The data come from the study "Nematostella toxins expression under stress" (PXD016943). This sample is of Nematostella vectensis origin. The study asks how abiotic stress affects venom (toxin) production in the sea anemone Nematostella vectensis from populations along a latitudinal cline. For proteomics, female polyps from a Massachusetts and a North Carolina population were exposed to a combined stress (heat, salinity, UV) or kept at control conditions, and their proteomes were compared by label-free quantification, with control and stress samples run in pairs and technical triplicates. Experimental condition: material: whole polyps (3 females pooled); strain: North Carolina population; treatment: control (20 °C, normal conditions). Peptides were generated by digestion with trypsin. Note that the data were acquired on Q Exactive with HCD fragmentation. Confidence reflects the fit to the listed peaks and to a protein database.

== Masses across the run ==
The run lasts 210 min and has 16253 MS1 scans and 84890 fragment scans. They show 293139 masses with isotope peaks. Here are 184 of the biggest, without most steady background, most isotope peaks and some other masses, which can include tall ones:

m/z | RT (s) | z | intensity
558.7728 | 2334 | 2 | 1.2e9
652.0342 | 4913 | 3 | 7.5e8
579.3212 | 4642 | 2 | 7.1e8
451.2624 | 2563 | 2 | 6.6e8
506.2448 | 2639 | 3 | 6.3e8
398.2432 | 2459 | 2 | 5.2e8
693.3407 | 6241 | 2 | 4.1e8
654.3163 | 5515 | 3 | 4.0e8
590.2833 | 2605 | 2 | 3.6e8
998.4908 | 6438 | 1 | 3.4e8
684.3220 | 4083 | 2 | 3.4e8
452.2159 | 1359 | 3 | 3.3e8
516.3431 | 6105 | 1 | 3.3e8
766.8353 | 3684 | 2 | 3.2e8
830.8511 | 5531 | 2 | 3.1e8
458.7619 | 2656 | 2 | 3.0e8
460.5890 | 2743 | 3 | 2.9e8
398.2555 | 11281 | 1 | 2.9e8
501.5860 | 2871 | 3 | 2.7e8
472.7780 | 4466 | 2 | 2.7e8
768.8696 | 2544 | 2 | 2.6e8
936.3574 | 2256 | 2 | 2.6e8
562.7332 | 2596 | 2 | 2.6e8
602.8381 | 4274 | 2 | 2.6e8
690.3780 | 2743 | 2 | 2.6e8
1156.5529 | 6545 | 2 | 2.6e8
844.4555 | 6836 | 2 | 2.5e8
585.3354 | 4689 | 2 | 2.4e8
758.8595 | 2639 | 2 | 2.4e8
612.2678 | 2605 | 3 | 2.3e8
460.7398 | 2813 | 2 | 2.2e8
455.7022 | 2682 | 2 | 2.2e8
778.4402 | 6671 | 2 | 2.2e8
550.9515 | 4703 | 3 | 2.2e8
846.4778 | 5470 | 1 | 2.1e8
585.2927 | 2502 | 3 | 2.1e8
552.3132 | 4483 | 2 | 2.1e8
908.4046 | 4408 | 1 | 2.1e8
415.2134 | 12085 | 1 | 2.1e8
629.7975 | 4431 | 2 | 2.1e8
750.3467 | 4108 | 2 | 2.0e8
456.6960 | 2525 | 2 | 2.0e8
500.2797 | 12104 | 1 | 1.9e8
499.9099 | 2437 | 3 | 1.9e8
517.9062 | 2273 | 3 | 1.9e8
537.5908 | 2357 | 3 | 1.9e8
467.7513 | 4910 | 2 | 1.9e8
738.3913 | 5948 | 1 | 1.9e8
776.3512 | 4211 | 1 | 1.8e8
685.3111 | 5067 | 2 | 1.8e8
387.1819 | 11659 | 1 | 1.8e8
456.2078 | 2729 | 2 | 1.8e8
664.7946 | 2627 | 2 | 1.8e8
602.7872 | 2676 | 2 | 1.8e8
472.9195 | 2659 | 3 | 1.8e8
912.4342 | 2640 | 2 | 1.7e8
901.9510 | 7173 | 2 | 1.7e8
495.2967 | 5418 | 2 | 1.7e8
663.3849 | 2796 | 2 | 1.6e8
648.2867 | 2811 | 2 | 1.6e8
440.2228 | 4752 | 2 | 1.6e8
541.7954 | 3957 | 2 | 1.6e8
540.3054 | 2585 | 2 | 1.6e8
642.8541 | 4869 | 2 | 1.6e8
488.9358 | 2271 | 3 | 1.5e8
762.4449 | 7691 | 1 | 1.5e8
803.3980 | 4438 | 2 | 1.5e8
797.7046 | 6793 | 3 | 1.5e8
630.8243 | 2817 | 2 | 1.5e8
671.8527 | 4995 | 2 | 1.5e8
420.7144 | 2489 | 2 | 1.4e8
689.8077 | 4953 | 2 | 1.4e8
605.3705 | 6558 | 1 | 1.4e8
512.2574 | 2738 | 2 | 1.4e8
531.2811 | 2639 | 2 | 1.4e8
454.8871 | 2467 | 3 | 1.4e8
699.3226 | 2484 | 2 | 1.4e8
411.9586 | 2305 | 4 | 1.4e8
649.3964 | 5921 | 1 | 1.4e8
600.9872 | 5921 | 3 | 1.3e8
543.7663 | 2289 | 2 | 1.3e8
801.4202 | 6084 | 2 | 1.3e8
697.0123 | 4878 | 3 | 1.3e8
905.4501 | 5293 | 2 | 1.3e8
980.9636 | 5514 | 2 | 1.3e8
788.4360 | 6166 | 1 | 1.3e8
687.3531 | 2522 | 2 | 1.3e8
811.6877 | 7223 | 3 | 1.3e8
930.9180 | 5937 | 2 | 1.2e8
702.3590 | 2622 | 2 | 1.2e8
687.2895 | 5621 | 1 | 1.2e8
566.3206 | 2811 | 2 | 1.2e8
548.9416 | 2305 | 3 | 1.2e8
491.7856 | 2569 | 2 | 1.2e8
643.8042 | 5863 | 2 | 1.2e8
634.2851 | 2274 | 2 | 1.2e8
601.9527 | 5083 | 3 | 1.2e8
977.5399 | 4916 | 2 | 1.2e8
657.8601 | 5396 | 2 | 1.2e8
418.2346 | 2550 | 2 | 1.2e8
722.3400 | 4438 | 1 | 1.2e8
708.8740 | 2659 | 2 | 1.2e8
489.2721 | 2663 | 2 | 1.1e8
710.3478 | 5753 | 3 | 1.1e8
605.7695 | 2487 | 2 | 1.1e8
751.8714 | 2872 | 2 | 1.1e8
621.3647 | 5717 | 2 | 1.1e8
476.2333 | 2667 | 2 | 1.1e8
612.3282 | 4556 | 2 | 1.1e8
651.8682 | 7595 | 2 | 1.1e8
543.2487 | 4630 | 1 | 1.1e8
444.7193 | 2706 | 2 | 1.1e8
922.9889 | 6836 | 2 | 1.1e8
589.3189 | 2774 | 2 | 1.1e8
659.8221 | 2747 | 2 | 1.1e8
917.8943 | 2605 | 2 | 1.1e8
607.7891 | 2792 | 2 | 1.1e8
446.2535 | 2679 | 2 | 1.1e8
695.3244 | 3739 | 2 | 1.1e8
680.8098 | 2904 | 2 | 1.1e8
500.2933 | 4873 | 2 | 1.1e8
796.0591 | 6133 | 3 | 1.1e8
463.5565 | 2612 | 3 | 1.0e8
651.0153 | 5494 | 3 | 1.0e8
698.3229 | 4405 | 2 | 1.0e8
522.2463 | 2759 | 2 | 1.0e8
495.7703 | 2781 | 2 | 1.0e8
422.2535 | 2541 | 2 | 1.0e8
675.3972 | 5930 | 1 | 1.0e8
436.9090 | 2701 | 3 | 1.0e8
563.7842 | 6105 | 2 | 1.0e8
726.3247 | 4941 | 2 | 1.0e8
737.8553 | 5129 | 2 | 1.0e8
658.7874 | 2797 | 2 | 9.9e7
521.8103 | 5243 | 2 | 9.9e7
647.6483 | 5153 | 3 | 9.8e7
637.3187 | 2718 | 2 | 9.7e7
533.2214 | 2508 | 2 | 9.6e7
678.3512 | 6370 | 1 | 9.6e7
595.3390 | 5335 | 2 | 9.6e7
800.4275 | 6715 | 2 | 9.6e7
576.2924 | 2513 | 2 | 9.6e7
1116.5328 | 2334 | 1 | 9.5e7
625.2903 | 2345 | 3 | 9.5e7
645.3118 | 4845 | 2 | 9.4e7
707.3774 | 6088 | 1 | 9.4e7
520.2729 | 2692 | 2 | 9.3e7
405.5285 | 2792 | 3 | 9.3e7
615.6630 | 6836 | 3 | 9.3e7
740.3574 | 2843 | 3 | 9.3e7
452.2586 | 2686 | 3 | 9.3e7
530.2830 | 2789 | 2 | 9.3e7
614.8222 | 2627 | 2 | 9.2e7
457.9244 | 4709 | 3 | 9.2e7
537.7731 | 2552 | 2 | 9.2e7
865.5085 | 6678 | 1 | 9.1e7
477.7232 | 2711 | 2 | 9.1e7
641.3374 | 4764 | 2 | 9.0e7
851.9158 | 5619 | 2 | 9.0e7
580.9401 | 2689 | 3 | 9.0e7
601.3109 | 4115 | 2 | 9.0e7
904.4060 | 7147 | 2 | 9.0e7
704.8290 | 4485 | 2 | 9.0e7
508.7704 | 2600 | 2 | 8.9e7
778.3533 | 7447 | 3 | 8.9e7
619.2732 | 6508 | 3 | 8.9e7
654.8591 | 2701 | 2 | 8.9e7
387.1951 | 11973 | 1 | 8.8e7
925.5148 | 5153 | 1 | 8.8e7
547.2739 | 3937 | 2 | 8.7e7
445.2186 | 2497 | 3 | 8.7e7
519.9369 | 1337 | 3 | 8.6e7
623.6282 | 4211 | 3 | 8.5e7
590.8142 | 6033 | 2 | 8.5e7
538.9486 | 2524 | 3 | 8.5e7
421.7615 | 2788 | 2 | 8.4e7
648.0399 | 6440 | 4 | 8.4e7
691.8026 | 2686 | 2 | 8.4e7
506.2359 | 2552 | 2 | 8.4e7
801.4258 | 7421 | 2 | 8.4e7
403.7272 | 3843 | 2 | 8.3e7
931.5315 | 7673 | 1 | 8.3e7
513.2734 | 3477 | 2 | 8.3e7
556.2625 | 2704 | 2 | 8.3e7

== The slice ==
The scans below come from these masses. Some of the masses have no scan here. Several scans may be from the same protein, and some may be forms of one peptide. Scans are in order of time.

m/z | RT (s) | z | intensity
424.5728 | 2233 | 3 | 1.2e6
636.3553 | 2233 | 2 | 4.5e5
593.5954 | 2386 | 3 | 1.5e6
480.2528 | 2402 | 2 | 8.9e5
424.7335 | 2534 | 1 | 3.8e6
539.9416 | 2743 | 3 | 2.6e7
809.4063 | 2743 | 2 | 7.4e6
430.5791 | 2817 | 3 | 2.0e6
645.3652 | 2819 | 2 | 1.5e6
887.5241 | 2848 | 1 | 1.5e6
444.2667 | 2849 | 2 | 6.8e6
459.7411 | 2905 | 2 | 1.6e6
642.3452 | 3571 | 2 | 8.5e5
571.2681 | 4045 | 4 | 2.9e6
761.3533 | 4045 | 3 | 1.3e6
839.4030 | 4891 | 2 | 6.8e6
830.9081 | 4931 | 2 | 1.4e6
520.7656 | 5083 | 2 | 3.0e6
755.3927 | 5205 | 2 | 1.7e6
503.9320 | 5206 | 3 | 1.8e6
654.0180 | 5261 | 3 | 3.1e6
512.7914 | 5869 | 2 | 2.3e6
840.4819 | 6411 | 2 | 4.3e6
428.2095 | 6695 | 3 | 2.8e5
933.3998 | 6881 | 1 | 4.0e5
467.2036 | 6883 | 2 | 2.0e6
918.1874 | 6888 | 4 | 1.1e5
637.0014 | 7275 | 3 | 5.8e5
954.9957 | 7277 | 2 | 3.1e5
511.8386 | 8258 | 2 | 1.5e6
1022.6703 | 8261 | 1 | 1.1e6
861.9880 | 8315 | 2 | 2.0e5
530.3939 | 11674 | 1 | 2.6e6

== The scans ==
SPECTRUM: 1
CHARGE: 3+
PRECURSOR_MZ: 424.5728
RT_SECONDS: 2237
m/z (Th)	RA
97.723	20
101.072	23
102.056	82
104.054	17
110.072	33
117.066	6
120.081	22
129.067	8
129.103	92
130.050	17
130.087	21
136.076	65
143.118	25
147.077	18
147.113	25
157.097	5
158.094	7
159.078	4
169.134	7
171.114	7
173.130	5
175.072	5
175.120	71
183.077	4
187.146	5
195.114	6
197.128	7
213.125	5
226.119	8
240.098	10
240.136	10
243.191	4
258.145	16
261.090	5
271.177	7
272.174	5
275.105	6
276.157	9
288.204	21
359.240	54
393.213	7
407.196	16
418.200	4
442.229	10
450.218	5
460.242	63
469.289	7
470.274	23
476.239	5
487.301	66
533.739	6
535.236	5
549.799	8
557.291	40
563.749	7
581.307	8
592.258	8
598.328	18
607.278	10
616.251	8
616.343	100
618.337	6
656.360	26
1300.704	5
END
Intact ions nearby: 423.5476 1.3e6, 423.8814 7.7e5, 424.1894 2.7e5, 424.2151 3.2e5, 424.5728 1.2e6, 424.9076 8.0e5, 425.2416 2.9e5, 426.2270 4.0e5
Matched peaks: y1 +R (175.120) | y2 +I (288.204) | y3 +A (359.240) | y4 +Q (487.301) | y5 +E (616.343) | b4 (460.242) | b5 +P (557.291) | b6 +V (656.360) | y1-NH3 (158.094) | y2-NH3 (271.177) | y4-H2O (469.289) | y4-NH3 (470.274) | y5-H2O (598.328) | b2-NH3 (213.125) | b3-H2O^2 (157.097) | b4-H2O (442.229) | int(PV-CO) (169.134) | int(PV) (197.128) | imm. Q (101.072) | imm. E (102.056)
Peptide matches: {"KTTEPVEQAIR": "99%"}
From: Uncharacterized protein (NEMVEDRAFT_v1g189485, A7SG65)

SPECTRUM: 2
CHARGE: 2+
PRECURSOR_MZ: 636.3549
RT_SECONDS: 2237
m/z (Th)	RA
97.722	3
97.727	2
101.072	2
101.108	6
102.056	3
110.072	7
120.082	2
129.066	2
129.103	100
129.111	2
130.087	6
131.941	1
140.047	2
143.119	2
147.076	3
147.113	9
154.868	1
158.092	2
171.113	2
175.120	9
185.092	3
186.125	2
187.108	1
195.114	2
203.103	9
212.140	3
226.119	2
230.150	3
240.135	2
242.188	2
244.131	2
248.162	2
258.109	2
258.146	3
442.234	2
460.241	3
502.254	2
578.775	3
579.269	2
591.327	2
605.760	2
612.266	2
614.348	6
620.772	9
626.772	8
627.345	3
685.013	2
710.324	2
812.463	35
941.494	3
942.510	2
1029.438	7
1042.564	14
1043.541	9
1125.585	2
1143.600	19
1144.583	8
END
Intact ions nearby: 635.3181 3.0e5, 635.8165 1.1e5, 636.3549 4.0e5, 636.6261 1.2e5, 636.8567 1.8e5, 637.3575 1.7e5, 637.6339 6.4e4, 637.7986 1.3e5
Matched peaks: y1 +R (175.120) | y7 (812.463) | y9 +TE (1042.564) | y10 +T (1143.600) | b2 +KT (230.150) | b4 +TE (460.241) | y1-NH3 (158.092) | y10-H2O (1125.585) | b2-H2O (212.140) | b4-H2O (442.234) | a1 (101.108) | prec-H2O^2 (627.345) | imm. Q (101.072) | imm. E (102.056)
Peptide matches: {"KTTEPVEQAIR": "99%"}
From: Uncharacterized protein (NEMVEDRAFT_v1g189485, A7SG65)

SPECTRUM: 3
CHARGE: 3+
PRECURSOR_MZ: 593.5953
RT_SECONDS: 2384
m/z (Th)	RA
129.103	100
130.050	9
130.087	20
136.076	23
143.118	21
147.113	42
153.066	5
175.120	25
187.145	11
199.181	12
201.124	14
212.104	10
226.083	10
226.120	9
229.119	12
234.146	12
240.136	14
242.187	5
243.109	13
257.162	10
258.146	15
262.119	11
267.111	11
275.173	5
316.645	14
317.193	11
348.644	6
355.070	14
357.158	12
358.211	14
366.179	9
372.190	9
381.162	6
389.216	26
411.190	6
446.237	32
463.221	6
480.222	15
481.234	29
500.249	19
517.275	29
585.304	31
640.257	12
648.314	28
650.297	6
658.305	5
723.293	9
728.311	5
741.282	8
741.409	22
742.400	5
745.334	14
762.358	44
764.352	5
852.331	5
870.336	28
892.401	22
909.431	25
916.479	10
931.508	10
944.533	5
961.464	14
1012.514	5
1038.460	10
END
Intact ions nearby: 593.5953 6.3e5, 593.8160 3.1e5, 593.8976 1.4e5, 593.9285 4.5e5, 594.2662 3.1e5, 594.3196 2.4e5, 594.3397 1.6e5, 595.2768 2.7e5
Matched peaks: y1 +K (147.113) | y2 +Q (275.173) | y3 +N (389.216) | y4 +Q (517.275) | y5 +M (648.314) | y6 +N (762.358) | y7 +F (909.431) | y8 +E (1038.460) | b2 +VE (229.119) | b3 +H (366.179) | b4 +N (480.222) | b5 +C[Carbamidomethyl] (640.257) | b7 +TE (870.336) | y1-H2O (129.103) | y1-NH3 (130.087) | y2-H2O (257.162) | y2-NH3 (258.146) | y3-NH3 (372.190) | y4-NH3 (500.249) | y6-NH3 (745.334) | y7-NH3 (892.401) | b6-H2O (723.293) | b7-H2O (852.331) | a2 (201.124) | int(QN) (243.109) | int(FN) (262.119) | int(EH) (267.111)
Peptide matches: {"VEHNC[Carbamidomethyl]TEFNMQNQK": "99%"}
From: Propionyl-CoA carboxylase beta chain, mitochondrial (NEMVEDRAFT_v1g188859, A7SED5)

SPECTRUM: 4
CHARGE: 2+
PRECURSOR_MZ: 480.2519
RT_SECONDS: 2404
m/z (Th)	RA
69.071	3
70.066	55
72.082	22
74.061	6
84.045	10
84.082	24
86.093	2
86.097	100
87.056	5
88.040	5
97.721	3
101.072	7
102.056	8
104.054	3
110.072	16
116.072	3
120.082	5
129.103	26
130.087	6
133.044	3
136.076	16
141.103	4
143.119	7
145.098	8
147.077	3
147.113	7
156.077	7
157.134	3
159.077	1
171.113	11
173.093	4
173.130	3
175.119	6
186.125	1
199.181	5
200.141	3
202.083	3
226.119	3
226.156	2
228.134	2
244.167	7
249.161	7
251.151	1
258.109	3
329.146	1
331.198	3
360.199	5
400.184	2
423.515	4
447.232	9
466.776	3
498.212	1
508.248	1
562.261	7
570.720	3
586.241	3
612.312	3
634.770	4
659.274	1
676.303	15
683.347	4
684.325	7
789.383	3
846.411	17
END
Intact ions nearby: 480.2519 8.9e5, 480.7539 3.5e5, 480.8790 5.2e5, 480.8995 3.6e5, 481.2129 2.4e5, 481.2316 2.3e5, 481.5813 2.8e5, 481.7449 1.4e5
Matched peaks: y1 +R (175.119) | y4 +GGA (360.199) | y5 +S (447.232) | y6 +D (562.261) | y7 +N (676.303) | y8 +L (789.383) | y9 +G (846.411) | b2 +IG (171.113) | y7-NH3 (659.274) | a2 (143.119) | int(SGG) (202.083) | int(GLND) (400.184) | imm. L/I (86.097) | imm. N (87.056) | imm. D (88.040)
Peptide matches: {"IGLNDSGGAR": "99%"}
From: Propionyl-CoA carboxylase beta chain, mitochondrial (NEMVEDRAFT_v1g188859, A7SED5)

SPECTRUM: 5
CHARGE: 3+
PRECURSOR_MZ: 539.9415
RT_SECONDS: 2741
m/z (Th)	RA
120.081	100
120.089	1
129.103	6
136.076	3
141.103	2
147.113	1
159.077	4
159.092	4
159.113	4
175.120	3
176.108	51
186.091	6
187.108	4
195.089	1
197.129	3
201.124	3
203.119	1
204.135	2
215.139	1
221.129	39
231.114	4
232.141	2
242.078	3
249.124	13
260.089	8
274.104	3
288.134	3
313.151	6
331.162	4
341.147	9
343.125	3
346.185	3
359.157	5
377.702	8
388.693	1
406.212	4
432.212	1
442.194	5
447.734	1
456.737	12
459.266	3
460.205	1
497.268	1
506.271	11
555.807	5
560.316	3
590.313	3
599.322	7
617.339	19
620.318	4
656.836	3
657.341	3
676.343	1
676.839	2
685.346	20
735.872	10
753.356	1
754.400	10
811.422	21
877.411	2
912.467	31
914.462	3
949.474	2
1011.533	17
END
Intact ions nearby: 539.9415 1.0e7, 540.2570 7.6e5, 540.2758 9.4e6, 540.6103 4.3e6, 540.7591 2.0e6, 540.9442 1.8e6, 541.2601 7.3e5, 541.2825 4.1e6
Matched peaks: y1 +R (175.120) | y2 +G (232.141) | y3 +N (346.185) | y4 +I (459.266) | y5 +T (560.316) | y6 +G (617.339) | y7 +H (754.400) | y7^2 (377.702) | y8 +G (811.422) | y8^2 (406.212) | y9 +T (912.467) | y9^2 (456.737) | y10 +V (1011.533) | y10^2 (506.271) | y11^2 +V (555.807) | y12^2 +S (599.322) | y13^2 +D (656.836) | y14^2 +G (685.346) | y15^2 +T (735.872) | b2 +FT (249.124) | y9-H2O^2 (447.734) | y10-H2O^2 (497.268) | y12-H2O^2 (590.313) | y14-H2O^2 (676.343) | y14-NH3^2 (676.839) | b2-H2O (231.114) | b3-H2O (288.134) | a2 (221.129) | int(TG) (159.077) | int(SV-CO) (159.113) | int(SV) (187.108) | int(GH) (195.089) | int(TI-H2O) (197.129) | int(VT) (201.124) | int(TI) (215.139) | int(GDS-H2O) (242.078) | int(GDS) (260.089) | int(TGD) (274.104) | int(GDSV) (359.157) | imm. F (120.081) | y13^2 isotope (657.341)
Peptide matches: {"FTGDSVVTGHGTINGR": "99%"}
From: Propionyl-CoA carboxylase beta chain, mitochondrial (NEMVEDRAFT_v1g188859, A7SED5)

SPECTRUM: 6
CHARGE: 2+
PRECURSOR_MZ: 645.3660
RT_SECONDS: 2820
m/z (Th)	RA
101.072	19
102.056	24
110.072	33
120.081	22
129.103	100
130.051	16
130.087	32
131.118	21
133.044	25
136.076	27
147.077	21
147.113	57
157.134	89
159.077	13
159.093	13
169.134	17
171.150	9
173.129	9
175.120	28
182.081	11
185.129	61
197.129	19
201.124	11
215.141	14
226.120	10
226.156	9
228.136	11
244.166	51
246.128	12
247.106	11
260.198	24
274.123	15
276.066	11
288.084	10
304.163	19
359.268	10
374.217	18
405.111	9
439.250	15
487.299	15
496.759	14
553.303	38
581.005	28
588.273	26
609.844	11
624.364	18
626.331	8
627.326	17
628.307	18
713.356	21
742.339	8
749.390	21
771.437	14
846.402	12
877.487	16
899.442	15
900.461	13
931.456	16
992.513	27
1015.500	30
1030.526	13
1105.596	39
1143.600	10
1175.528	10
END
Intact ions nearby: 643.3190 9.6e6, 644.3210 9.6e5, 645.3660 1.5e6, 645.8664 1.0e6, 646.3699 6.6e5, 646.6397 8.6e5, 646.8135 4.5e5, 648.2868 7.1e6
Matched peaks: y1 +K (147.113) | y2 +L (260.198) | y3 +V (359.268) | y6 +C[Carbamidomethyl]TE (749.390) | y7 +K (877.487) | y7^2 (439.250) | y8 +D (992.513) | y8^2 (496.759) | y9 +L (1105.596) | y9^2 (553.303) | y10^2 +I (609.844) | b2 +AI (185.129) | b8 (931.456) | b9 +V (1030.526) | b10 +L (1143.600) | y1-H2O (129.103) | y1-NH3 (130.087) | a2 (157.134) | imm. E (102.056) | imm. C(cam) (133.044)
Peptide matches: {"AILDKC[Carbamidomethyl]TEVLK": "99%"}
From: Uncharacterized protein (NEMVEDRAFT_v1g189485, A7SG65)
Probable co-eluting peptide: IC[Carbamidomethyl]DEFHIQAR, charge 2, m/z 644.81; its peaks: y1 (175.120) | b2 (274.123) | y3 (374.217) | y4 (487.299) | y5 (624.364) | y8 (1015.500) | y9 (1175.528)

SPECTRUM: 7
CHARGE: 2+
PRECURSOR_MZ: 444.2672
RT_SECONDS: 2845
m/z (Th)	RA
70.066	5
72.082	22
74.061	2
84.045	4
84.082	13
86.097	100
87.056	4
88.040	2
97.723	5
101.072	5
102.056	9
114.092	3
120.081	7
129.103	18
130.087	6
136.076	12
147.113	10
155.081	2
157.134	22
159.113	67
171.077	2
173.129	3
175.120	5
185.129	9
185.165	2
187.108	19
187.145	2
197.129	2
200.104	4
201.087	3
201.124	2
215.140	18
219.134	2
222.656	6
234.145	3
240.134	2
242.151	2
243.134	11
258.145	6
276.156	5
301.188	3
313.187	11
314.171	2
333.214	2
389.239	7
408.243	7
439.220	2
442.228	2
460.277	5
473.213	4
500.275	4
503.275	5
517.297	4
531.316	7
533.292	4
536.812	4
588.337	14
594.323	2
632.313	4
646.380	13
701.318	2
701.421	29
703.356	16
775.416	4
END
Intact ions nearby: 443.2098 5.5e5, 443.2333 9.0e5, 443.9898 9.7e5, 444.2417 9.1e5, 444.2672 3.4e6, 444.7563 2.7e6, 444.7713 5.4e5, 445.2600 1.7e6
Matched peaks: y1 +K (147.113) | y2 +E (276.156) | y3 +I (389.239) | y4 +Q (517.297) | y5 +A (588.337) | y6 +L (701.421) | b2 +SV (187.108) | y1-H2O (129.103) | y1-NH3 (130.087) | y2-H2O (258.145) | y4-NH3 (500.275) | a2 (159.113) | int(LA-CO) (157.134) | int(LA) (185.129) | int(AQ) (200.104) | int(IE-CO) (215.140) | int(QI) (242.151) | int(IE) (243.134) | int(LAQ) (313.187) | int(AQIE) (442.228) | imm. V (72.082) | imm. E-H2O (84.045) | imm. K-NH3 (84.082) | imm. L/I (86.097) | imm. Q (101.072) | imm. E (102.056)
Peptide matches: {"SVLAQIEK": "99%"}
From: Propionyl-CoA carboxylase beta chain, mitochondrial (NEMVEDRAFT_v1g188859, A7SED5)

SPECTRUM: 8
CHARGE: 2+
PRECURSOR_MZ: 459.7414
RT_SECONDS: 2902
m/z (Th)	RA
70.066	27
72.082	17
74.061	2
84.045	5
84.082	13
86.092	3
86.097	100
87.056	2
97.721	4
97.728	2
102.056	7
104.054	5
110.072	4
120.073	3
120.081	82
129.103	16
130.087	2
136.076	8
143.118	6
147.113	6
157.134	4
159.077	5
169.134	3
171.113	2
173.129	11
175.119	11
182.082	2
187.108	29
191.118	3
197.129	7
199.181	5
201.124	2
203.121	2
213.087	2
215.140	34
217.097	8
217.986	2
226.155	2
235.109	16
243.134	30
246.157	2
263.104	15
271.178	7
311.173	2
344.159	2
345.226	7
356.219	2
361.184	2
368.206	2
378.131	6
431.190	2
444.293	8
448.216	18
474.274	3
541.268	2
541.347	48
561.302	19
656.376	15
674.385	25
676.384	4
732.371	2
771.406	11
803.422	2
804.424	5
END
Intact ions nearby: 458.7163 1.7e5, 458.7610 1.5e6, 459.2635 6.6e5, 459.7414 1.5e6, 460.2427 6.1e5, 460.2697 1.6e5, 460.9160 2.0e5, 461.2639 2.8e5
Matched peaks: y1 +R (175.119) | y2 +A (246.157) | y3 +V (345.226) | y4 +V (444.293) | y5 +P (541.347) | y5^2 (271.178) | y6 +D (656.376) | y7 +D (771.406) | b2 +FD (263.104) | b3 +D (378.131) | a2 (235.109) | imm. P (70.066) | imm. V (72.082) | imm. F (120.081)
Peptide matches: {"FDDPVVAR": "99%"}
From: Uncharacterized protein (NEMVEDRAFT_v1g189485, A7SG65)

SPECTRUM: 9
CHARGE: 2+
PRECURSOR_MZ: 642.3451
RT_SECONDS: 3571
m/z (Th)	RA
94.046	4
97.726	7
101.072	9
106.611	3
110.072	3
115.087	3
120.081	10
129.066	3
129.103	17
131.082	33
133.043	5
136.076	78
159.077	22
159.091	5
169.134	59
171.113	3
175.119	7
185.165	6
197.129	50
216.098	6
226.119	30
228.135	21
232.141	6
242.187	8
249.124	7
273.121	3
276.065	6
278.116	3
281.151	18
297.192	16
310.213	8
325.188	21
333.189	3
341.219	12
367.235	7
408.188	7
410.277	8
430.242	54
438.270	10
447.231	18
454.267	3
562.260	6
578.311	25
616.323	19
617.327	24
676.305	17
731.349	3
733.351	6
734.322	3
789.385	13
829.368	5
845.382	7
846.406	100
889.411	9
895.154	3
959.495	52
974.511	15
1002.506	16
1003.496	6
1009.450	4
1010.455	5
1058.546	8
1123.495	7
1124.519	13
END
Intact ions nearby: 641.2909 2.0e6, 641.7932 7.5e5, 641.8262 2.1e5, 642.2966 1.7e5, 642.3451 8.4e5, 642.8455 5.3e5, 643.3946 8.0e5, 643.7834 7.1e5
Compared with scan 4, the neutral mass is about 324.19 Da heavier. Shared peaks include that scan's y1, y5, y6, y7, y8 and y9.
Matched peaks: y1 +R (175.119) | y5 (447.231) | y6 +D (562.260) | y7 +N (676.305) | y8 +L (789.385) | y9 +G (846.406) | y10 +I (959.495) | y12^2 +PV (578.311) | b2 +GA (129.066) | b3 +P (226.119) | b4 +V (325.188) | b5 +I (438.270) | a2 (101.072) | a4 (297.192) | a5 (410.277) | int(SGGA) (273.121) | int(PVI) (310.213) | int(PVIG) (367.235)
Peptide matches: {"GAPVIGLNDSGGAR": "99%"}
From: Propionyl-CoA carboxylase beta chain, mitochondrial (NEMVEDRAFT_v1g188859, A7SED5)

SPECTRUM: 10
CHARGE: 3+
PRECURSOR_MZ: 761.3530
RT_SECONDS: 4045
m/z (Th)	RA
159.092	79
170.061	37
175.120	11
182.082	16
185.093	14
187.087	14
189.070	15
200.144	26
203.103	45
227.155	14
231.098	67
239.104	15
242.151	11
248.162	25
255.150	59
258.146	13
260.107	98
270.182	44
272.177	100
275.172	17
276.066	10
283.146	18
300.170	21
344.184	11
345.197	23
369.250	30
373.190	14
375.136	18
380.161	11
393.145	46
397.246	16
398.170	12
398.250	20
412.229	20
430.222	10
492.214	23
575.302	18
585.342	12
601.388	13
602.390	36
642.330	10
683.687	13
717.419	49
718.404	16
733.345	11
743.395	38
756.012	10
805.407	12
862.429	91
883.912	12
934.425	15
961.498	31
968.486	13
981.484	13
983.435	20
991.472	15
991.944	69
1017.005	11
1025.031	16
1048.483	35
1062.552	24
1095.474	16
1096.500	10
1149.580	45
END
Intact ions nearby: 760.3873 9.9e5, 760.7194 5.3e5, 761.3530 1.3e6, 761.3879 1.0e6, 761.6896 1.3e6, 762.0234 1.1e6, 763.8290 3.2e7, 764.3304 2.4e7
Matched peaks: y2 +QK (275.172) | y3 +H (412.229) | y4 +Y (575.302) | y8 (1095.474) | y14^2 (883.912) | y15^2 +T (934.425) | y16^2 +D (991.944) | y17^2 +L (1048.483) | b2 +WL (300.170) | y2-NH3 (258.146) | y16-NH3^2 (983.435) | a2 (272.177) | imm. W (159.092)
Peptide matches: {"WLDTNQTAEKDEFEYHQK": "90%"}
From: Uncharacterized protein (NEMVEDRAFT_v1g189485, A7SG65)

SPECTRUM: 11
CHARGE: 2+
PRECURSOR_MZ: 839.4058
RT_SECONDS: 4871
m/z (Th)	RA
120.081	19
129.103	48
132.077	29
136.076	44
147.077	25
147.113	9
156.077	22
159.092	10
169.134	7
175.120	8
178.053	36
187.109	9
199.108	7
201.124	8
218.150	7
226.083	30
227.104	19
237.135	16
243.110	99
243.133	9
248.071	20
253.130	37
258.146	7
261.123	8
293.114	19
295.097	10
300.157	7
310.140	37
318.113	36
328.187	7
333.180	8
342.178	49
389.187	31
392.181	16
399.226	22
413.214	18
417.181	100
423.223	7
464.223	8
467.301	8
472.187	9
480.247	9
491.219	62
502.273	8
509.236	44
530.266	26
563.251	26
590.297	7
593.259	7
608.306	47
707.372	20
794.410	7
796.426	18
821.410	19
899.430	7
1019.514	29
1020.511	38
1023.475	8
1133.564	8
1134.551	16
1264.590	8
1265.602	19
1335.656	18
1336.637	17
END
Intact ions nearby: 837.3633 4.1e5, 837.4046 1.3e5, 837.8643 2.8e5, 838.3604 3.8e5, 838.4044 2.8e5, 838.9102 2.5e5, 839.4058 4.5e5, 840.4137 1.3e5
Matched peaks: y1 +K (147.113) | y2 +A (218.150) | y3 +D (333.180) | y4 +F (480.247) | y7 +NTV (794.410) | y9 +PE (1020.511) | y10 +N (1134.551) | y11 +M (1265.602) | y12 +A (1336.637) | b2 +NQ (243.110) | b3 +V (342.178) | b4 +A (413.214) | y1-H2O (129.103) | y2-NH3 (201.124) | y7-NH3^2 (389.187) | b2-NH3 (226.083) | int(MNPE) (472.187) | imm. F (120.081)
Peptide matches: {"NQVAMNPENTVFDAK": "99%"}
From: Uncharacterized protein (NEMVEDRAFT_v1g189485, A7SG65)

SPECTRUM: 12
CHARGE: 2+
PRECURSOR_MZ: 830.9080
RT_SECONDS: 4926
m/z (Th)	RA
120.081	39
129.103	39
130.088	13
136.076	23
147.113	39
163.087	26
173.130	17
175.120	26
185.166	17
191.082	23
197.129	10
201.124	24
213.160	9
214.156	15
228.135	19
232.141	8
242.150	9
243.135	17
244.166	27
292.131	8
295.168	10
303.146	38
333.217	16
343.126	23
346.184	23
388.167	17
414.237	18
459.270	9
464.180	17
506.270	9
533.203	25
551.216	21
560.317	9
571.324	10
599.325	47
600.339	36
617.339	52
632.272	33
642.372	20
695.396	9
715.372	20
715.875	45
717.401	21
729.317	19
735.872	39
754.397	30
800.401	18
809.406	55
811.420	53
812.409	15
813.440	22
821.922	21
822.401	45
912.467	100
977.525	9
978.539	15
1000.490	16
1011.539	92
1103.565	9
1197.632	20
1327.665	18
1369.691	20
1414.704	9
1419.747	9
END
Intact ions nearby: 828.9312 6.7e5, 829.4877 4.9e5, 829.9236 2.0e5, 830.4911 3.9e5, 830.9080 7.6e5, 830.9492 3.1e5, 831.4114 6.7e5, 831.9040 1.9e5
Against scan 5, this peptide measures about 43.00 Da heavier. Recurring here: scan 5's y6, y7, y8, y9, y10, y10^2, y12^2 and y15^2. Moved by the same mass: that scan's b2 to 292.131.
Matched peaks: y1 +R (175.120) | y2 +G (232.141) | y3 +N (346.184) | y4 +I (459.270) | y5 +T (560.317) | y6 +G (617.339) | y7 +H (754.397) | y8 +G (811.420) | y9 +T (912.467) | y10 +V (1011.539) | y10^2 (506.270) | y12 +SV (1197.632) | y12^2 (599.325) | y14 +GD (1369.691) | y15^2 +T (735.872) | b1 +[Carbamyl]-F (191.082) | b2 +T (292.131) | b4 +GD (464.180) | b5 +S (551.216) | b5-H2O (533.203) | b6-H2O (632.272) | a1 (163.087) | prec-NH3^2 (822.401) | int(VT-CO) (173.130) | int(VT) (201.124) | int(IN) (228.135) | imm. F (120.081)
Peptide matches: {"[Carbamyl]-FTGDSVVTGHGTINGR": "90%"}
From: Propionyl-CoA carboxylase beta chain, mitochondrial (NEMVEDRAFT_v1g188859, A7SED5)

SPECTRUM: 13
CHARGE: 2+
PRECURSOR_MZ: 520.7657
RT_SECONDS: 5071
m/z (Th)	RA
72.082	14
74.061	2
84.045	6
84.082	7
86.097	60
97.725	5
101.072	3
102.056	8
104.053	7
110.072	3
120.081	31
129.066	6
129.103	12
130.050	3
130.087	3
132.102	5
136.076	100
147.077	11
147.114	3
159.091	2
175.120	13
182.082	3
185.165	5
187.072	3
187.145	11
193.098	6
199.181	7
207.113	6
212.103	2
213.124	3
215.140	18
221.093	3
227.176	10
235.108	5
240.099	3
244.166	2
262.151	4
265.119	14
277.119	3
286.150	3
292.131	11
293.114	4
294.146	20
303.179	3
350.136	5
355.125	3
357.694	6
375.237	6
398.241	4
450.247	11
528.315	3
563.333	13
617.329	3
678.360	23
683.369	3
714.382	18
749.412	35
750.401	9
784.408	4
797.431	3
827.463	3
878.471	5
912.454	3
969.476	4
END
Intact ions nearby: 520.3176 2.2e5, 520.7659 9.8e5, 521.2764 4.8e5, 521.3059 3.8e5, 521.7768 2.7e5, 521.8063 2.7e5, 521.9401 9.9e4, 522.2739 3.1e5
Matched peaks: y1 +R (175.120) | y2 +Q (303.179) | y3 +F (450.247) | y4 +I (563.333) | y5 +D (678.360) | y7 +YA (912.454) | y8 +G (969.476) | b2 +AG (129.066) | b3 +Y (292.131) | y2-NH3 (286.150) | a2 (101.072) | int(AD) (187.072) | int(GY-CO) (193.098) | int(YA-CO) (207.113) | int(GY) (221.093) | int(YA) (235.108) | int(YAD) (350.136) | imm. Q-NH3 (84.045) | imm. L/I (86.097) | imm. F (120.081) | imm. Y (136.076)
Peptide matches: {"AGYADIFQR": "99%"}
From: Propionyl-CoA carboxylase beta chain, mitochondrial (NEMVEDRAFT_v1g188859, A7SED5)

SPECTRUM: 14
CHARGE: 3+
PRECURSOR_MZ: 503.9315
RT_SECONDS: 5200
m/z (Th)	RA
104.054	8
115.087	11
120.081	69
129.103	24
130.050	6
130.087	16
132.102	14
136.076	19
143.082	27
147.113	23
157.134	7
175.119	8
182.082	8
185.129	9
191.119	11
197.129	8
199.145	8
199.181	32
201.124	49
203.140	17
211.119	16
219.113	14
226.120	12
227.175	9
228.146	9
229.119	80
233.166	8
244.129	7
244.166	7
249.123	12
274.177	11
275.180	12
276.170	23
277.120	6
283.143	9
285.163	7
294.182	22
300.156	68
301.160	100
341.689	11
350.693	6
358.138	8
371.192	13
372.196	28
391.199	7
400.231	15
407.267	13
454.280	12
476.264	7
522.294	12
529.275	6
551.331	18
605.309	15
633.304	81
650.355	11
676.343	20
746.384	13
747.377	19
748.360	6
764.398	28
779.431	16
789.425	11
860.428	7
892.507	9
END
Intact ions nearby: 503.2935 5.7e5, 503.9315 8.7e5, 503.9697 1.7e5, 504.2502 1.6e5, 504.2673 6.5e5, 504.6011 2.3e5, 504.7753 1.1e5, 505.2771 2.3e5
Matched peaks: y1 +K (147.113) | y2 +F (294.182) | y3 +L (407.267) | y4 +D (522.294) | y5 +Q (650.355) | y6 +N (764.398) | b2 +AR (228.146) | b5 +FEE (633.304) | b6 +L (746.384) | b7 +N (860.428) | y1-H2O (129.103) | y1-NH3 (130.087) | y2-H2O (276.170) | y6-NH3 (747.377) | b2-NH3 (211.119) | a5 (605.309) | int(NQD) (358.138) | imm. F (120.081)
Peptide matches: {"ARFEELNQDLFK": "99%"}
From: Uncharacterized protein (NEMVEDRAFT_v1g189485, A7SG65)

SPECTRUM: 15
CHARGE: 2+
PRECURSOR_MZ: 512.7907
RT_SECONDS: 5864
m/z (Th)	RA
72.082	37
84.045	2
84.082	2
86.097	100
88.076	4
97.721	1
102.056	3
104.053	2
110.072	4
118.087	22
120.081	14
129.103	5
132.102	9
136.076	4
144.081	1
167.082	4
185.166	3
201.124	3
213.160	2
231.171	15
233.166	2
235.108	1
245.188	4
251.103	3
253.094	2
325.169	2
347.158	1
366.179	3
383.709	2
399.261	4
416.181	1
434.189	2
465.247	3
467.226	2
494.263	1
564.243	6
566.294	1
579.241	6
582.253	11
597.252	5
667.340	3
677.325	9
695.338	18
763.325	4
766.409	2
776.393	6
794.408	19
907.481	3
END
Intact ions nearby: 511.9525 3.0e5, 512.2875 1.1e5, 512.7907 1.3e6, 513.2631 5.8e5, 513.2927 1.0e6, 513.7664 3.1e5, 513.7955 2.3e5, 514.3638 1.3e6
Matched peaks: y1 +V (118.087) | y2 +L (231.171) | b4 (467.226) | b5 +D (582.253) | b6 +I (695.338) | b7 +V (794.408) | y2-H2O (213.160) | b5-H2O (564.243) | b6-H2O (677.325) | b7-H2O (776.393) | a1 (102.056) | a6 (667.340) | a7 (766.409) | int(SI) (201.124) | int(HD) (253.094) | int(IHD) (366.179) | int(HDIV) (465.247) | imm. V (72.082) | imm. E-H2O (84.045) | imm. L/I (86.097) | imm. H (110.072)
Peptide matches: {"ESIHDIVLV": "99%"}
From: Uncharacterized protein (NEMVEDRAFT_v1g189485, A7SG65)

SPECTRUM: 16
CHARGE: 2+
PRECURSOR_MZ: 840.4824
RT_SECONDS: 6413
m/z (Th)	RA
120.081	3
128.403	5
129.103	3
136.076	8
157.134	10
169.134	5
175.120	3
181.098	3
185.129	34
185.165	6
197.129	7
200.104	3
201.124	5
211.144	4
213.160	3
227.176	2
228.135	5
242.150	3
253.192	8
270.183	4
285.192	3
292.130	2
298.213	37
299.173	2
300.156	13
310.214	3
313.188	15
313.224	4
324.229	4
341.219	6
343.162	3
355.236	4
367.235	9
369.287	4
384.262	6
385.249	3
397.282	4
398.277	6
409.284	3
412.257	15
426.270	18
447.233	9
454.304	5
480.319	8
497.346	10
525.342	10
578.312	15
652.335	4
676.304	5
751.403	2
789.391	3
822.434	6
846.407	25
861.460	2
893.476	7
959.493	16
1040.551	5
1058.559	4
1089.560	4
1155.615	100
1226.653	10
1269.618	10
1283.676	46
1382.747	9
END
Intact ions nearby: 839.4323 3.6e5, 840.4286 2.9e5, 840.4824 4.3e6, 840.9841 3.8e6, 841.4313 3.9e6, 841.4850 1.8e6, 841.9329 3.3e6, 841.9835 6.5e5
Relative to scan 9, this peptide measures about 396.27 Da heavier. Recurring here: scan 9's y1, y5, y7, y8, y9, y10 and y12^2. Shifted by that mass: that scan's b2 to 525.342 (b6 here).
Matched peaks: y1 +R (175.120) | y5 (447.233) | y7 +ND (676.304) | y8 +L (789.391) | y9 +G (846.407) | y10 +I (959.493) | y11 +V (1058.559) | y12 +P (1155.615) | y12^2 (578.312) | y13 +A (1226.653) | y14 +G (1283.676) | y15 +V (1382.747) | b2 +AL (185.129) | b3 +L (298.213) | b4 +V (397.282) | b5 +G (454.304) | b6 +A (525.342) | y11-H2O (1040.551) | a2 (157.134) | a4 (369.287) | a6 (497.346) | int(PV-CO) (169.134) | int(LV-CO) (185.165) | int(PV) (197.129) | int(LV) (213.160) | int(LL) (227.176) | int(LN) (228.135) | int(LVG) (270.183) | int(PVI) (310.214) | int(LVGA) (341.219) | int(LND) (343.162) | int(PVIG) (367.235) | int(PVIGL) (480.319)
Peptide matches: {"ALLVGAPVIGLNDSGGAR": "99%"}
From: Propionyl-CoA carboxylase beta chain, mitochondrial (NEMVEDRAFT_v1g188859, A7SED5)

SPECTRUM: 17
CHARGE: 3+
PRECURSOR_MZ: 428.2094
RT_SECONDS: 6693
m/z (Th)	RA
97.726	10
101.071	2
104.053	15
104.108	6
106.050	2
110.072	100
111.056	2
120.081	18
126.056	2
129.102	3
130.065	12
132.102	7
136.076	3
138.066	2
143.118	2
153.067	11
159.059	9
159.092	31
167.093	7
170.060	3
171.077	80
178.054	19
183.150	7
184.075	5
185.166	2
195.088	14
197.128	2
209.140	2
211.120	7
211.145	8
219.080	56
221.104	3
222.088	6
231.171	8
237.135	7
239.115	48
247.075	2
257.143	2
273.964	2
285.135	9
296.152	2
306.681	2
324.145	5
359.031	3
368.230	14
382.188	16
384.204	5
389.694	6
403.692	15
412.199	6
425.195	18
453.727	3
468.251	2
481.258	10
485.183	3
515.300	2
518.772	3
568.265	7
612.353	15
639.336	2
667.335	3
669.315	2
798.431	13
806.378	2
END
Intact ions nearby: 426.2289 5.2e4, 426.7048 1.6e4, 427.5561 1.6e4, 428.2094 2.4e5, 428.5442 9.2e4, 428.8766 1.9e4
Matched peaks: y1 +I (132.102) | y2 +V (231.171) | y3 +H (368.230) | y4 +F (515.300) | y5 +P (612.353) | y5^2 (306.681) | y6 +W (798.431) | y7^2 +H (468.251) | y8^2 +T (518.772) | b2 +DM (247.075) | b4 +TH (485.183) | a2 (219.080) | int(HV-CO) (209.140) | int(TH-CO) (211.120) | int(TH-H2O) (221.104) | int(HV) (237.135) | int(TH) (239.115) | int(FH-CO) (257.143) | int(FH) (285.135) | int(HW-CO) (296.152) | int(HW) (324.145) | int(PFH) (382.188) | int(FHV) (384.204) | int(THW) (425.195) | int(PFHV) (481.258) | int(HWPF) (568.265) | imm. M (104.053) | imm. H (110.072) | imm. F (120.081) | imm. W (159.092)
Peptide matches: {"DMTHWPFHVI": "99%"}
From: Uncharacterized protein (NEMVEDRAFT_v1g189485, A7SG65)

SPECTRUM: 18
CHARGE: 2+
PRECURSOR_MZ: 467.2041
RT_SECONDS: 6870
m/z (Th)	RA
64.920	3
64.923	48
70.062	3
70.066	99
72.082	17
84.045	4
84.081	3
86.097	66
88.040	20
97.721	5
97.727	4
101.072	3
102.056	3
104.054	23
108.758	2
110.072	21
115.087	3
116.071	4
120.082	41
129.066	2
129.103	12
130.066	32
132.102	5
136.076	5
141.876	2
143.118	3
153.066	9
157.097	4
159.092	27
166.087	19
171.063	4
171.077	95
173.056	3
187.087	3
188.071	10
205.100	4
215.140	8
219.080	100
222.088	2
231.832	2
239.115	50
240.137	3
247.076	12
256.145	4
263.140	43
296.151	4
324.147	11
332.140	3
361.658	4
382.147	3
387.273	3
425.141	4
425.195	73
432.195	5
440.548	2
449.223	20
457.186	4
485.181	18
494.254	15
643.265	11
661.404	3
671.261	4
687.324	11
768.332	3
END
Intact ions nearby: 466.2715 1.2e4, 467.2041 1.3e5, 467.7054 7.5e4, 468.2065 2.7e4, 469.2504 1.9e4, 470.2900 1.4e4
Relative to scan 17, the neutral mass is about 349.21 Da lighter. Recurring here: scan 17's b2 and b4. Shifted by that mass: scan 17's y4 to 166.087 (y1 here), y5 to 263.140 (y2 here), y6 to 449.223 (y3 here).
Matched peaks: y1 +F (166.087) | y2 +P (263.140) | y3 +W (449.223) | y5 +TH (687.324) | b2 +DM (247.076) | b4 +TH (485.181) | b5 +W (671.261) | a1 (88.040) | a2 (219.080) | a4 (457.186) | a5 (643.265) | int(TH) (239.115) | int(HW-CO) (296.151) | int(HW) (324.147) | int(THW) (425.195) | imm. P (70.066) | imm. M (104.054) | imm. H (110.072) | imm. F (120.082) | imm. W (159.092)
Peptide matches: {"DMTHWPF": "85%", "anything else": "15%"}
From: Uncharacterized protein (NEMVEDRAFT_v1g189485, A7SG65)

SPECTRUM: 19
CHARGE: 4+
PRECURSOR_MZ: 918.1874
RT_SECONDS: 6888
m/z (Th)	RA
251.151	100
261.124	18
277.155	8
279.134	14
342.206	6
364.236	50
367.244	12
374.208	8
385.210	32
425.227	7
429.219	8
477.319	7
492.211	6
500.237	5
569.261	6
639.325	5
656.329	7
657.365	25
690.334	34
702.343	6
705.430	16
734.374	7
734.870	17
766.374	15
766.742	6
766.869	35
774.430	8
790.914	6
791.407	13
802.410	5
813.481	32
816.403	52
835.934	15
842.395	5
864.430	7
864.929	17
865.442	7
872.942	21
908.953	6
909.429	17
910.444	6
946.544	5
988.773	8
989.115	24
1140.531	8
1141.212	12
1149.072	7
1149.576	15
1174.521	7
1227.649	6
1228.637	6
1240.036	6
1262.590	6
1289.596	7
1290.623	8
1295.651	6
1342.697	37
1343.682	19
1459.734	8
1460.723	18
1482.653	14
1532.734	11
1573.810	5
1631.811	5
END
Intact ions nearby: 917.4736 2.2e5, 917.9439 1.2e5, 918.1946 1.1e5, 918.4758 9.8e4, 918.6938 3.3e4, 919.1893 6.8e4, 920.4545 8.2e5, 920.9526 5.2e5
Matched peaks: y7 (909.429) | y18^2 (1174.521) | y24^2 (1482.653) | y24^3 (988.773) | b2 +LH (251.151) | b3 +L (364.236) | b4 +L (477.319) | b6 +LD (705.430) | b9 +PGS (946.544) | b14-H2O^2 (791.407) | int(LLD) (342.206) | int(TEFN) (492.211) | y24^3 isotope (989.115)
Peptide matches: {"LHLLLDPGSFVEYDKYVEHNC[Carbamidomethyl]TEFNMQNQK as its M+1 isotope": "50%", "LHLLLDPGSFVEYDKYVEHN[Deamidated]C[Carbamidomethyl]TEFNMQNQK": "10%", "anything else": "40%"}
The extra dalton could be deamidation or an isotope peak.
From: Propionyl-CoA carboxylase beta chain, mitochondrial (NEMVEDRAFT_v1g188859, A7SED5), if the peptide is right

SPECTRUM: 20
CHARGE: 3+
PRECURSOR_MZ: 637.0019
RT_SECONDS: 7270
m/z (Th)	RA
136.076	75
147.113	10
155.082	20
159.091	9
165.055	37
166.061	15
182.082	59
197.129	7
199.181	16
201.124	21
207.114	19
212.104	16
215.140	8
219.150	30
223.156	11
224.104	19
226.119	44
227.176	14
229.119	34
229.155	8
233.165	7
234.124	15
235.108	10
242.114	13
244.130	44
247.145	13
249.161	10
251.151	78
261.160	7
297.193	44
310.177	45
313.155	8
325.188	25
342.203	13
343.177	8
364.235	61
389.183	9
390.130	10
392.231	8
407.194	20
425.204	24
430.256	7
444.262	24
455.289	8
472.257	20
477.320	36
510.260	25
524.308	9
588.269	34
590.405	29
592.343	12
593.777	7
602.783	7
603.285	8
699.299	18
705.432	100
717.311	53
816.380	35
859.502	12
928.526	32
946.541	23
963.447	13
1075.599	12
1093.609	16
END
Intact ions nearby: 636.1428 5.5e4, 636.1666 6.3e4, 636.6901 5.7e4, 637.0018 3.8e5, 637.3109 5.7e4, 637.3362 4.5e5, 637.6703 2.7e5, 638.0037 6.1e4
Matched peaks: y1 +Y (182.082) | y2 +K (310.177) | y3 +D (425.204) | y4 +Y (588.269) | y5 +E (717.311) | y6 +V (816.380) | y7 +F (963.447) | y10^2 +PGS (602.783) | b2 +LH (251.151) | b3 +L (364.235) | b4 +L (477.320) | b5 +L (590.405) | b6 +D (705.432) | b8 +PG (859.502) | b8^2 (430.256) | b9 +S (946.541) | b10 +F (1093.609) | y3-H2O (407.194) | y5-H2O (699.299) | y10-H2O^2 (593.777) | b9-H2O (928.526) | b10-H2O (1075.599) | a2 (223.156) | int(PG) (155.082) | int(LL-CO) (199.181) | int(LD-CO) (201.124) | int(SF-CO) (207.114) | int(FV-CO) (219.150) | int(PGS-H2O) (224.104) | int(LL) (227.176) | int(LD) (229.119) | int(SF) (235.108) | int(PGS) (242.114) | int(DK) (244.130) | int(FV) (247.145) | int(LLD) (342.203) | int(PGSF) (389.183) | int(LLLD) (455.289) | imm. Y (136.076) | y10^2 isotope (603.285)
Peptide matches: {"LHLLLDPGSFVEYDKY": "99%"}
From: Propionyl-CoA carboxylase beta chain, mitochondrial (NEMVEDRAFT_v1g188859, A7SED5)

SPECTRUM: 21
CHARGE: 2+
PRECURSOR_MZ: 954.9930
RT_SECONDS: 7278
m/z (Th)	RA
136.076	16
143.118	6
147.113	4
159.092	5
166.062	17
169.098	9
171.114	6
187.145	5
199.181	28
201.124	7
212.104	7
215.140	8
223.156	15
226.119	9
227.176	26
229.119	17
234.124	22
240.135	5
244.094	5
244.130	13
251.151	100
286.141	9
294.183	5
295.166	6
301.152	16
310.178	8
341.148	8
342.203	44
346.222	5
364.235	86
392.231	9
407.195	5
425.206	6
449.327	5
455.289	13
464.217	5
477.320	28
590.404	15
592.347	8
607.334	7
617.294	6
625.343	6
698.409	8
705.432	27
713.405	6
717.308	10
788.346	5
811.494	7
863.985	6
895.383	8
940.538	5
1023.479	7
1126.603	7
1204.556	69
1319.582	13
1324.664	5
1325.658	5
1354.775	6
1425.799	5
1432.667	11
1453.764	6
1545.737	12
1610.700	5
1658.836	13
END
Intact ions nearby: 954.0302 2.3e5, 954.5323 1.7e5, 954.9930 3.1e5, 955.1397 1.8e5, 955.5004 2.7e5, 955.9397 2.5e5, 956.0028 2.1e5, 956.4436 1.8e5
The same neutral mass as scan 20, in a different charge state and at about the same time. Recurring here: that scan's b2, b3, b4, b5, b6, y2, y3 and y5.
Matched peaks: y2 +KY (310.178) | y3 +D (425.206) | y5 +EY (717.308) | y10 (1204.556) | y11 +D (1319.582) | y12 +L (1432.667) | y14 +LL (1658.836) | b2 +LH (251.151) | b3 +L (364.235) | b4 +L (477.320) | b5 +L (590.404) | b6 +D (705.432) | y3-H2O (407.195) | b3-H2O (346.222) | a2 (223.156) | a4 (449.327) | int(LL-CO) (199.181) | int(LD-CO) (201.124) | int(LL) (227.176) | int(LD) (229.119) | int(DK) (244.130) | int(LLD) (342.203) | int(LLLD) (455.289) | int(PGSFVE) (617.294) | imm. Y (136.076)
Peptide matches: {"LHLLLDPGSFVEYDKY": "99%"}
From: Propionyl-CoA carboxylase beta chain, mitochondrial (NEMVEDRAFT_v1g188859, A7SED5)

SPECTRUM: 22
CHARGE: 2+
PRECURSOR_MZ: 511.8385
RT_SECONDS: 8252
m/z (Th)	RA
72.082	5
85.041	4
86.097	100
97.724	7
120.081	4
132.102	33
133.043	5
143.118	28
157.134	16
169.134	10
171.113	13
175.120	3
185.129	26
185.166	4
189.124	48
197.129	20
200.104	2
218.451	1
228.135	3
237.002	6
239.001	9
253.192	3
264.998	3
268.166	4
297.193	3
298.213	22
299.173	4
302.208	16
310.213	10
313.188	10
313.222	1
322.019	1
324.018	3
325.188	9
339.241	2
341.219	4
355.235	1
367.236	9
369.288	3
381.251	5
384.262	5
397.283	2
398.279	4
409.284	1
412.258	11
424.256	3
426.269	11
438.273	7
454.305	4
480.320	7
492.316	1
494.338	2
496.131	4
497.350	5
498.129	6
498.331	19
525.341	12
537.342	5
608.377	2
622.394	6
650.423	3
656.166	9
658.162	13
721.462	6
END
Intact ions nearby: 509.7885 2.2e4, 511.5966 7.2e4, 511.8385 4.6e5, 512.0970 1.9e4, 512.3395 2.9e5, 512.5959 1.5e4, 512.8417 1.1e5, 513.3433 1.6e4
Compared with scan 16, the neutral mass is about 657.29 Da lighter. Shared peaks include scan 16's b2, b3, b4, b5 and b6. Moved by the same mass: that scan's y8 to 132.102 (y1 here), y9 to 189.124 (y2 here), y10 to 302.208 (y3 here), y12 to 498.331 (y5 here).
Matched peaks: y1 +L (132.102) | y2 +G (189.124) | y3 +I (302.208) | y5 +PV (498.331) | b2 +AL (185.129) | b3 +L (298.213) | b4 +V (397.283) | b5 +G (454.305) | b6 +A (525.341) | b7 +P (622.394) | b8 +V (721.462) | y2-H2O (171.113) | a2 (157.134) | a4 (369.288) | a6 (497.350) | int(PV-CO) (169.134) | int(PV) (197.129) | int(VGA) (228.135) | int(APV) (268.166) | int(PVI) (310.213) | int(VGAP) (325.188) | int(LVGA) (341.219) | int(PVIG) (367.236) | int(APVI) (381.251) | imm. V (72.082) | imm. L/I (86.097)
Peptide matches: {"ALLVGAPVIGL": "99%"}
From: Propionyl-CoA carboxylase beta chain, mitochondrial (NEMVEDRAFT_v1g188859, A7SED5)

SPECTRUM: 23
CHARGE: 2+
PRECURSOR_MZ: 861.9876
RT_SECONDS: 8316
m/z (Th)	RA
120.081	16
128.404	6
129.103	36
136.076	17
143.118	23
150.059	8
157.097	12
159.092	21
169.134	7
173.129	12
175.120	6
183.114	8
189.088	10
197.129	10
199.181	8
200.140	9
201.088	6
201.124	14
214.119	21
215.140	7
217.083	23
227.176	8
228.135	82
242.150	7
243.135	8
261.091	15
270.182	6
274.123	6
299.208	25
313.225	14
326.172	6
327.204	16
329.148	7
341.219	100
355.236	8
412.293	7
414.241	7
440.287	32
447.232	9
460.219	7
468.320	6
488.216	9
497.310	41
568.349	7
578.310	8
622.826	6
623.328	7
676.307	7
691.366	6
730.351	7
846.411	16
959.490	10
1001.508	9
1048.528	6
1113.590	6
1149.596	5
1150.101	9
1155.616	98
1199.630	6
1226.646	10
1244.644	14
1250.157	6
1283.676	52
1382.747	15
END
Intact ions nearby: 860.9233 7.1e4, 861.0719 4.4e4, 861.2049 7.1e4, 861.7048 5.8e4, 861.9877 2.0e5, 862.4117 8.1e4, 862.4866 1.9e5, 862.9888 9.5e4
Relative to scan 16, the neutral mass is about 43.01 Da heavier. Recurring here: that scan's y7, y9, y10, y12, y12^2, y13, y14 and y15. Shifted by that mass: scan 16's b2 to 228.135, b3 to 341.219, b4 to 440.287, b5 to 497.310, b6 to 568.349.
Matched peaks: y1 +R (175.120) | y5 (447.232) | y7 +ND (676.307) | y9 +GL (846.411) | y10 +I (959.490) | y12 +PV (1155.616) | y12^2 (578.310) | y13 +A (1226.646) | y14 +G (1283.676) | y15 +V (1382.747) | b2 +[Carbamyl]-AL (228.135) | b3 +L (341.219) | b4 +V (440.287) | b5 +G (497.310) | b6 +A (568.349) | a2 (200.140) | a3 (313.225) | a4 (412.293) | int(VG-CO) (129.103) | int(VG) (157.097) | int(PV-CO) (169.134) | int(PV) (197.129) | int(LL-CO) (199.181) | int(LL) (227.176) | int(LVG) (270.182)
Peptide matches: {"[Carbamyl]-ALLVGAPVIGLNDSGGAR": "90%"}
From: Propionyl-CoA carboxylase beta chain, mitochondrial (NEMVEDRAFT_v1g188859, A7SED5)

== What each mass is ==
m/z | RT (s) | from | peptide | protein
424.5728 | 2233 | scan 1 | KTTEPVEQAIR | Uncharacterized protein (A7SG65)
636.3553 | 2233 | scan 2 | KTTEPVEQAIR | Uncharacterized protein (A7SG65)
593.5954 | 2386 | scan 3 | VEHNC[Carbamidomethyl]TEFNMQNQK | Propionyl-CoA carboxylase beta chain, mitochondrial (A7SED5)
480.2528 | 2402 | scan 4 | IGLNDSGGAR | Propionyl-CoA carboxylase beta chain, mitochondrial (A7SED5)
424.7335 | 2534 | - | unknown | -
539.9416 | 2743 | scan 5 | FTGDSVVTGHGTINGR | Propionyl-CoA carboxylase beta chain, mitochondrial (A7SED5)
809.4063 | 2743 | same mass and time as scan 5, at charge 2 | FTGDSVVTGHGTINGR | Propionyl-CoA carboxylase beta chain, mitochondrial (A7SED5)
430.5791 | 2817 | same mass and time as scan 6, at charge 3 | AILDKC[Carbamidomethyl]TEVLK | Uncharacterized protein (A7SG65)
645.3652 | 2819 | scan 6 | AILDKC[Carbamidomethyl]TEVLK | Uncharacterized protein (A7SG65)
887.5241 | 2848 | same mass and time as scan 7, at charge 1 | SVLAQIEK | Propionyl-CoA carboxylase beta chain, mitochondrial (A7SED5)
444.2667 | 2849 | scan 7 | SVLAQIEK | Propionyl-CoA carboxylase beta chain, mitochondrial (A7SED5)
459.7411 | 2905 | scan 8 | FDDPVVAR | Uncharacterized protein (A7SG65)
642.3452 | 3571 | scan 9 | GAPVIGLNDSGGAR | Propionyl-CoA carboxylase beta chain, mitochondrial (A7SED5)
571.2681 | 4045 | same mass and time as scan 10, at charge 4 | WLDTNQTAEKDEFEYHQK | Uncharacterized protein (A7SG65)
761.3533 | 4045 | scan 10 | WLDTNQTAEKDEFEYHQK | Uncharacterized protein (A7SG65)
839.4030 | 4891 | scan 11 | NQVAMNPENTVFDAK | Uncharacterized protein (A7SG65)
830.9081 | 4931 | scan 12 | [Carbamyl]-FTGDSVVTGHGTINGR | Propionyl-CoA carboxylase beta chain, mitochondrial (A7SED5)
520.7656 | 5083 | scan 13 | AGYADIFQR | Propionyl-CoA carboxylase beta chain, mitochondrial (A7SED5)
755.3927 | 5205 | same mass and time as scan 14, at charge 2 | ARFEELNQDLFK | Uncharacterized protein (A7SG65)
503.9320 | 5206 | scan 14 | ARFEELNQDLFK | Uncharacterized protein (A7SG65)
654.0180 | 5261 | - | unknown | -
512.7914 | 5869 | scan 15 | ESIHDIVLV | Uncharacterized protein (A7SG65)
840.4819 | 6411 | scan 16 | ALLVGAPVIGLNDSGGAR | Propionyl-CoA carboxylase beta chain, mitochondrial (A7SED5)
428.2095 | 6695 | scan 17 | DMTHWPFHVI | Uncharacterized protein (A7SG65)
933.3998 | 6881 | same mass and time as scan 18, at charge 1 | DMTHWPF | Uncharacterized protein (A7SG65)
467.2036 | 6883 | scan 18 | DMTHWPF | Uncharacterized protein (A7SG65)
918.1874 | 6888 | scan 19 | LHLLLDPGSFVEYDKYVEHNC[Carbamidomethyl]TEFNMQNQK as its M+1 isotope (uncertain) | Propionyl-CoA carboxylase beta chain, mitochondrial (A7SED5), if the peptide is right
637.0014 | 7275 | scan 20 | LHLLLDPGSFVEYDKY | Propionyl-CoA carboxylase beta chain, mitochondrial (A7SED5)
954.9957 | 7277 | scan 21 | LHLLLDPGSFVEYDKY | Propionyl-CoA carboxylase beta chain, mitochondrial (A7SED5)
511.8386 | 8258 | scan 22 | ALLVGAPVIGL | Propionyl-CoA carboxylase beta chain, mitochondrial (A7SED5)
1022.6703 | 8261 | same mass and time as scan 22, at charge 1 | ALLVGAPVIGL | Propionyl-CoA carboxylase beta chain, mitochondrial (A7SED5)
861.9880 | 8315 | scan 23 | [Carbamyl]-ALLVGAPVIGLNDSGGAR | Propionyl-CoA carboxylase beta chain, mitochondrial (A7SED5)
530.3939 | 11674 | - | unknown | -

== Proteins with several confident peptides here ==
- Scans 1, 2, 6, 8, 10, 11, 14, 15, 17 and 18: 9 peptides of Uncharacterized protein (NEMVEDRAFT_v1g189485, A7SG65). These scans cover residues 57-71, 78-95, 300-322, 331-339 and 571-599 of its 655 residues.
- Scans 3, 4, 5, 7, 9, 12, 13, 16, 20, 21, 22 and 23: 9 peptides of Propionyl-CoA carboxylase beta chain, mitochondrial (NEMVEDRAFT_v1g188859, A7SED5). These scans cover residues 44-51, 80-125, 156-173 and 182-190 of its 547 residues. Scan 19 may belong here too.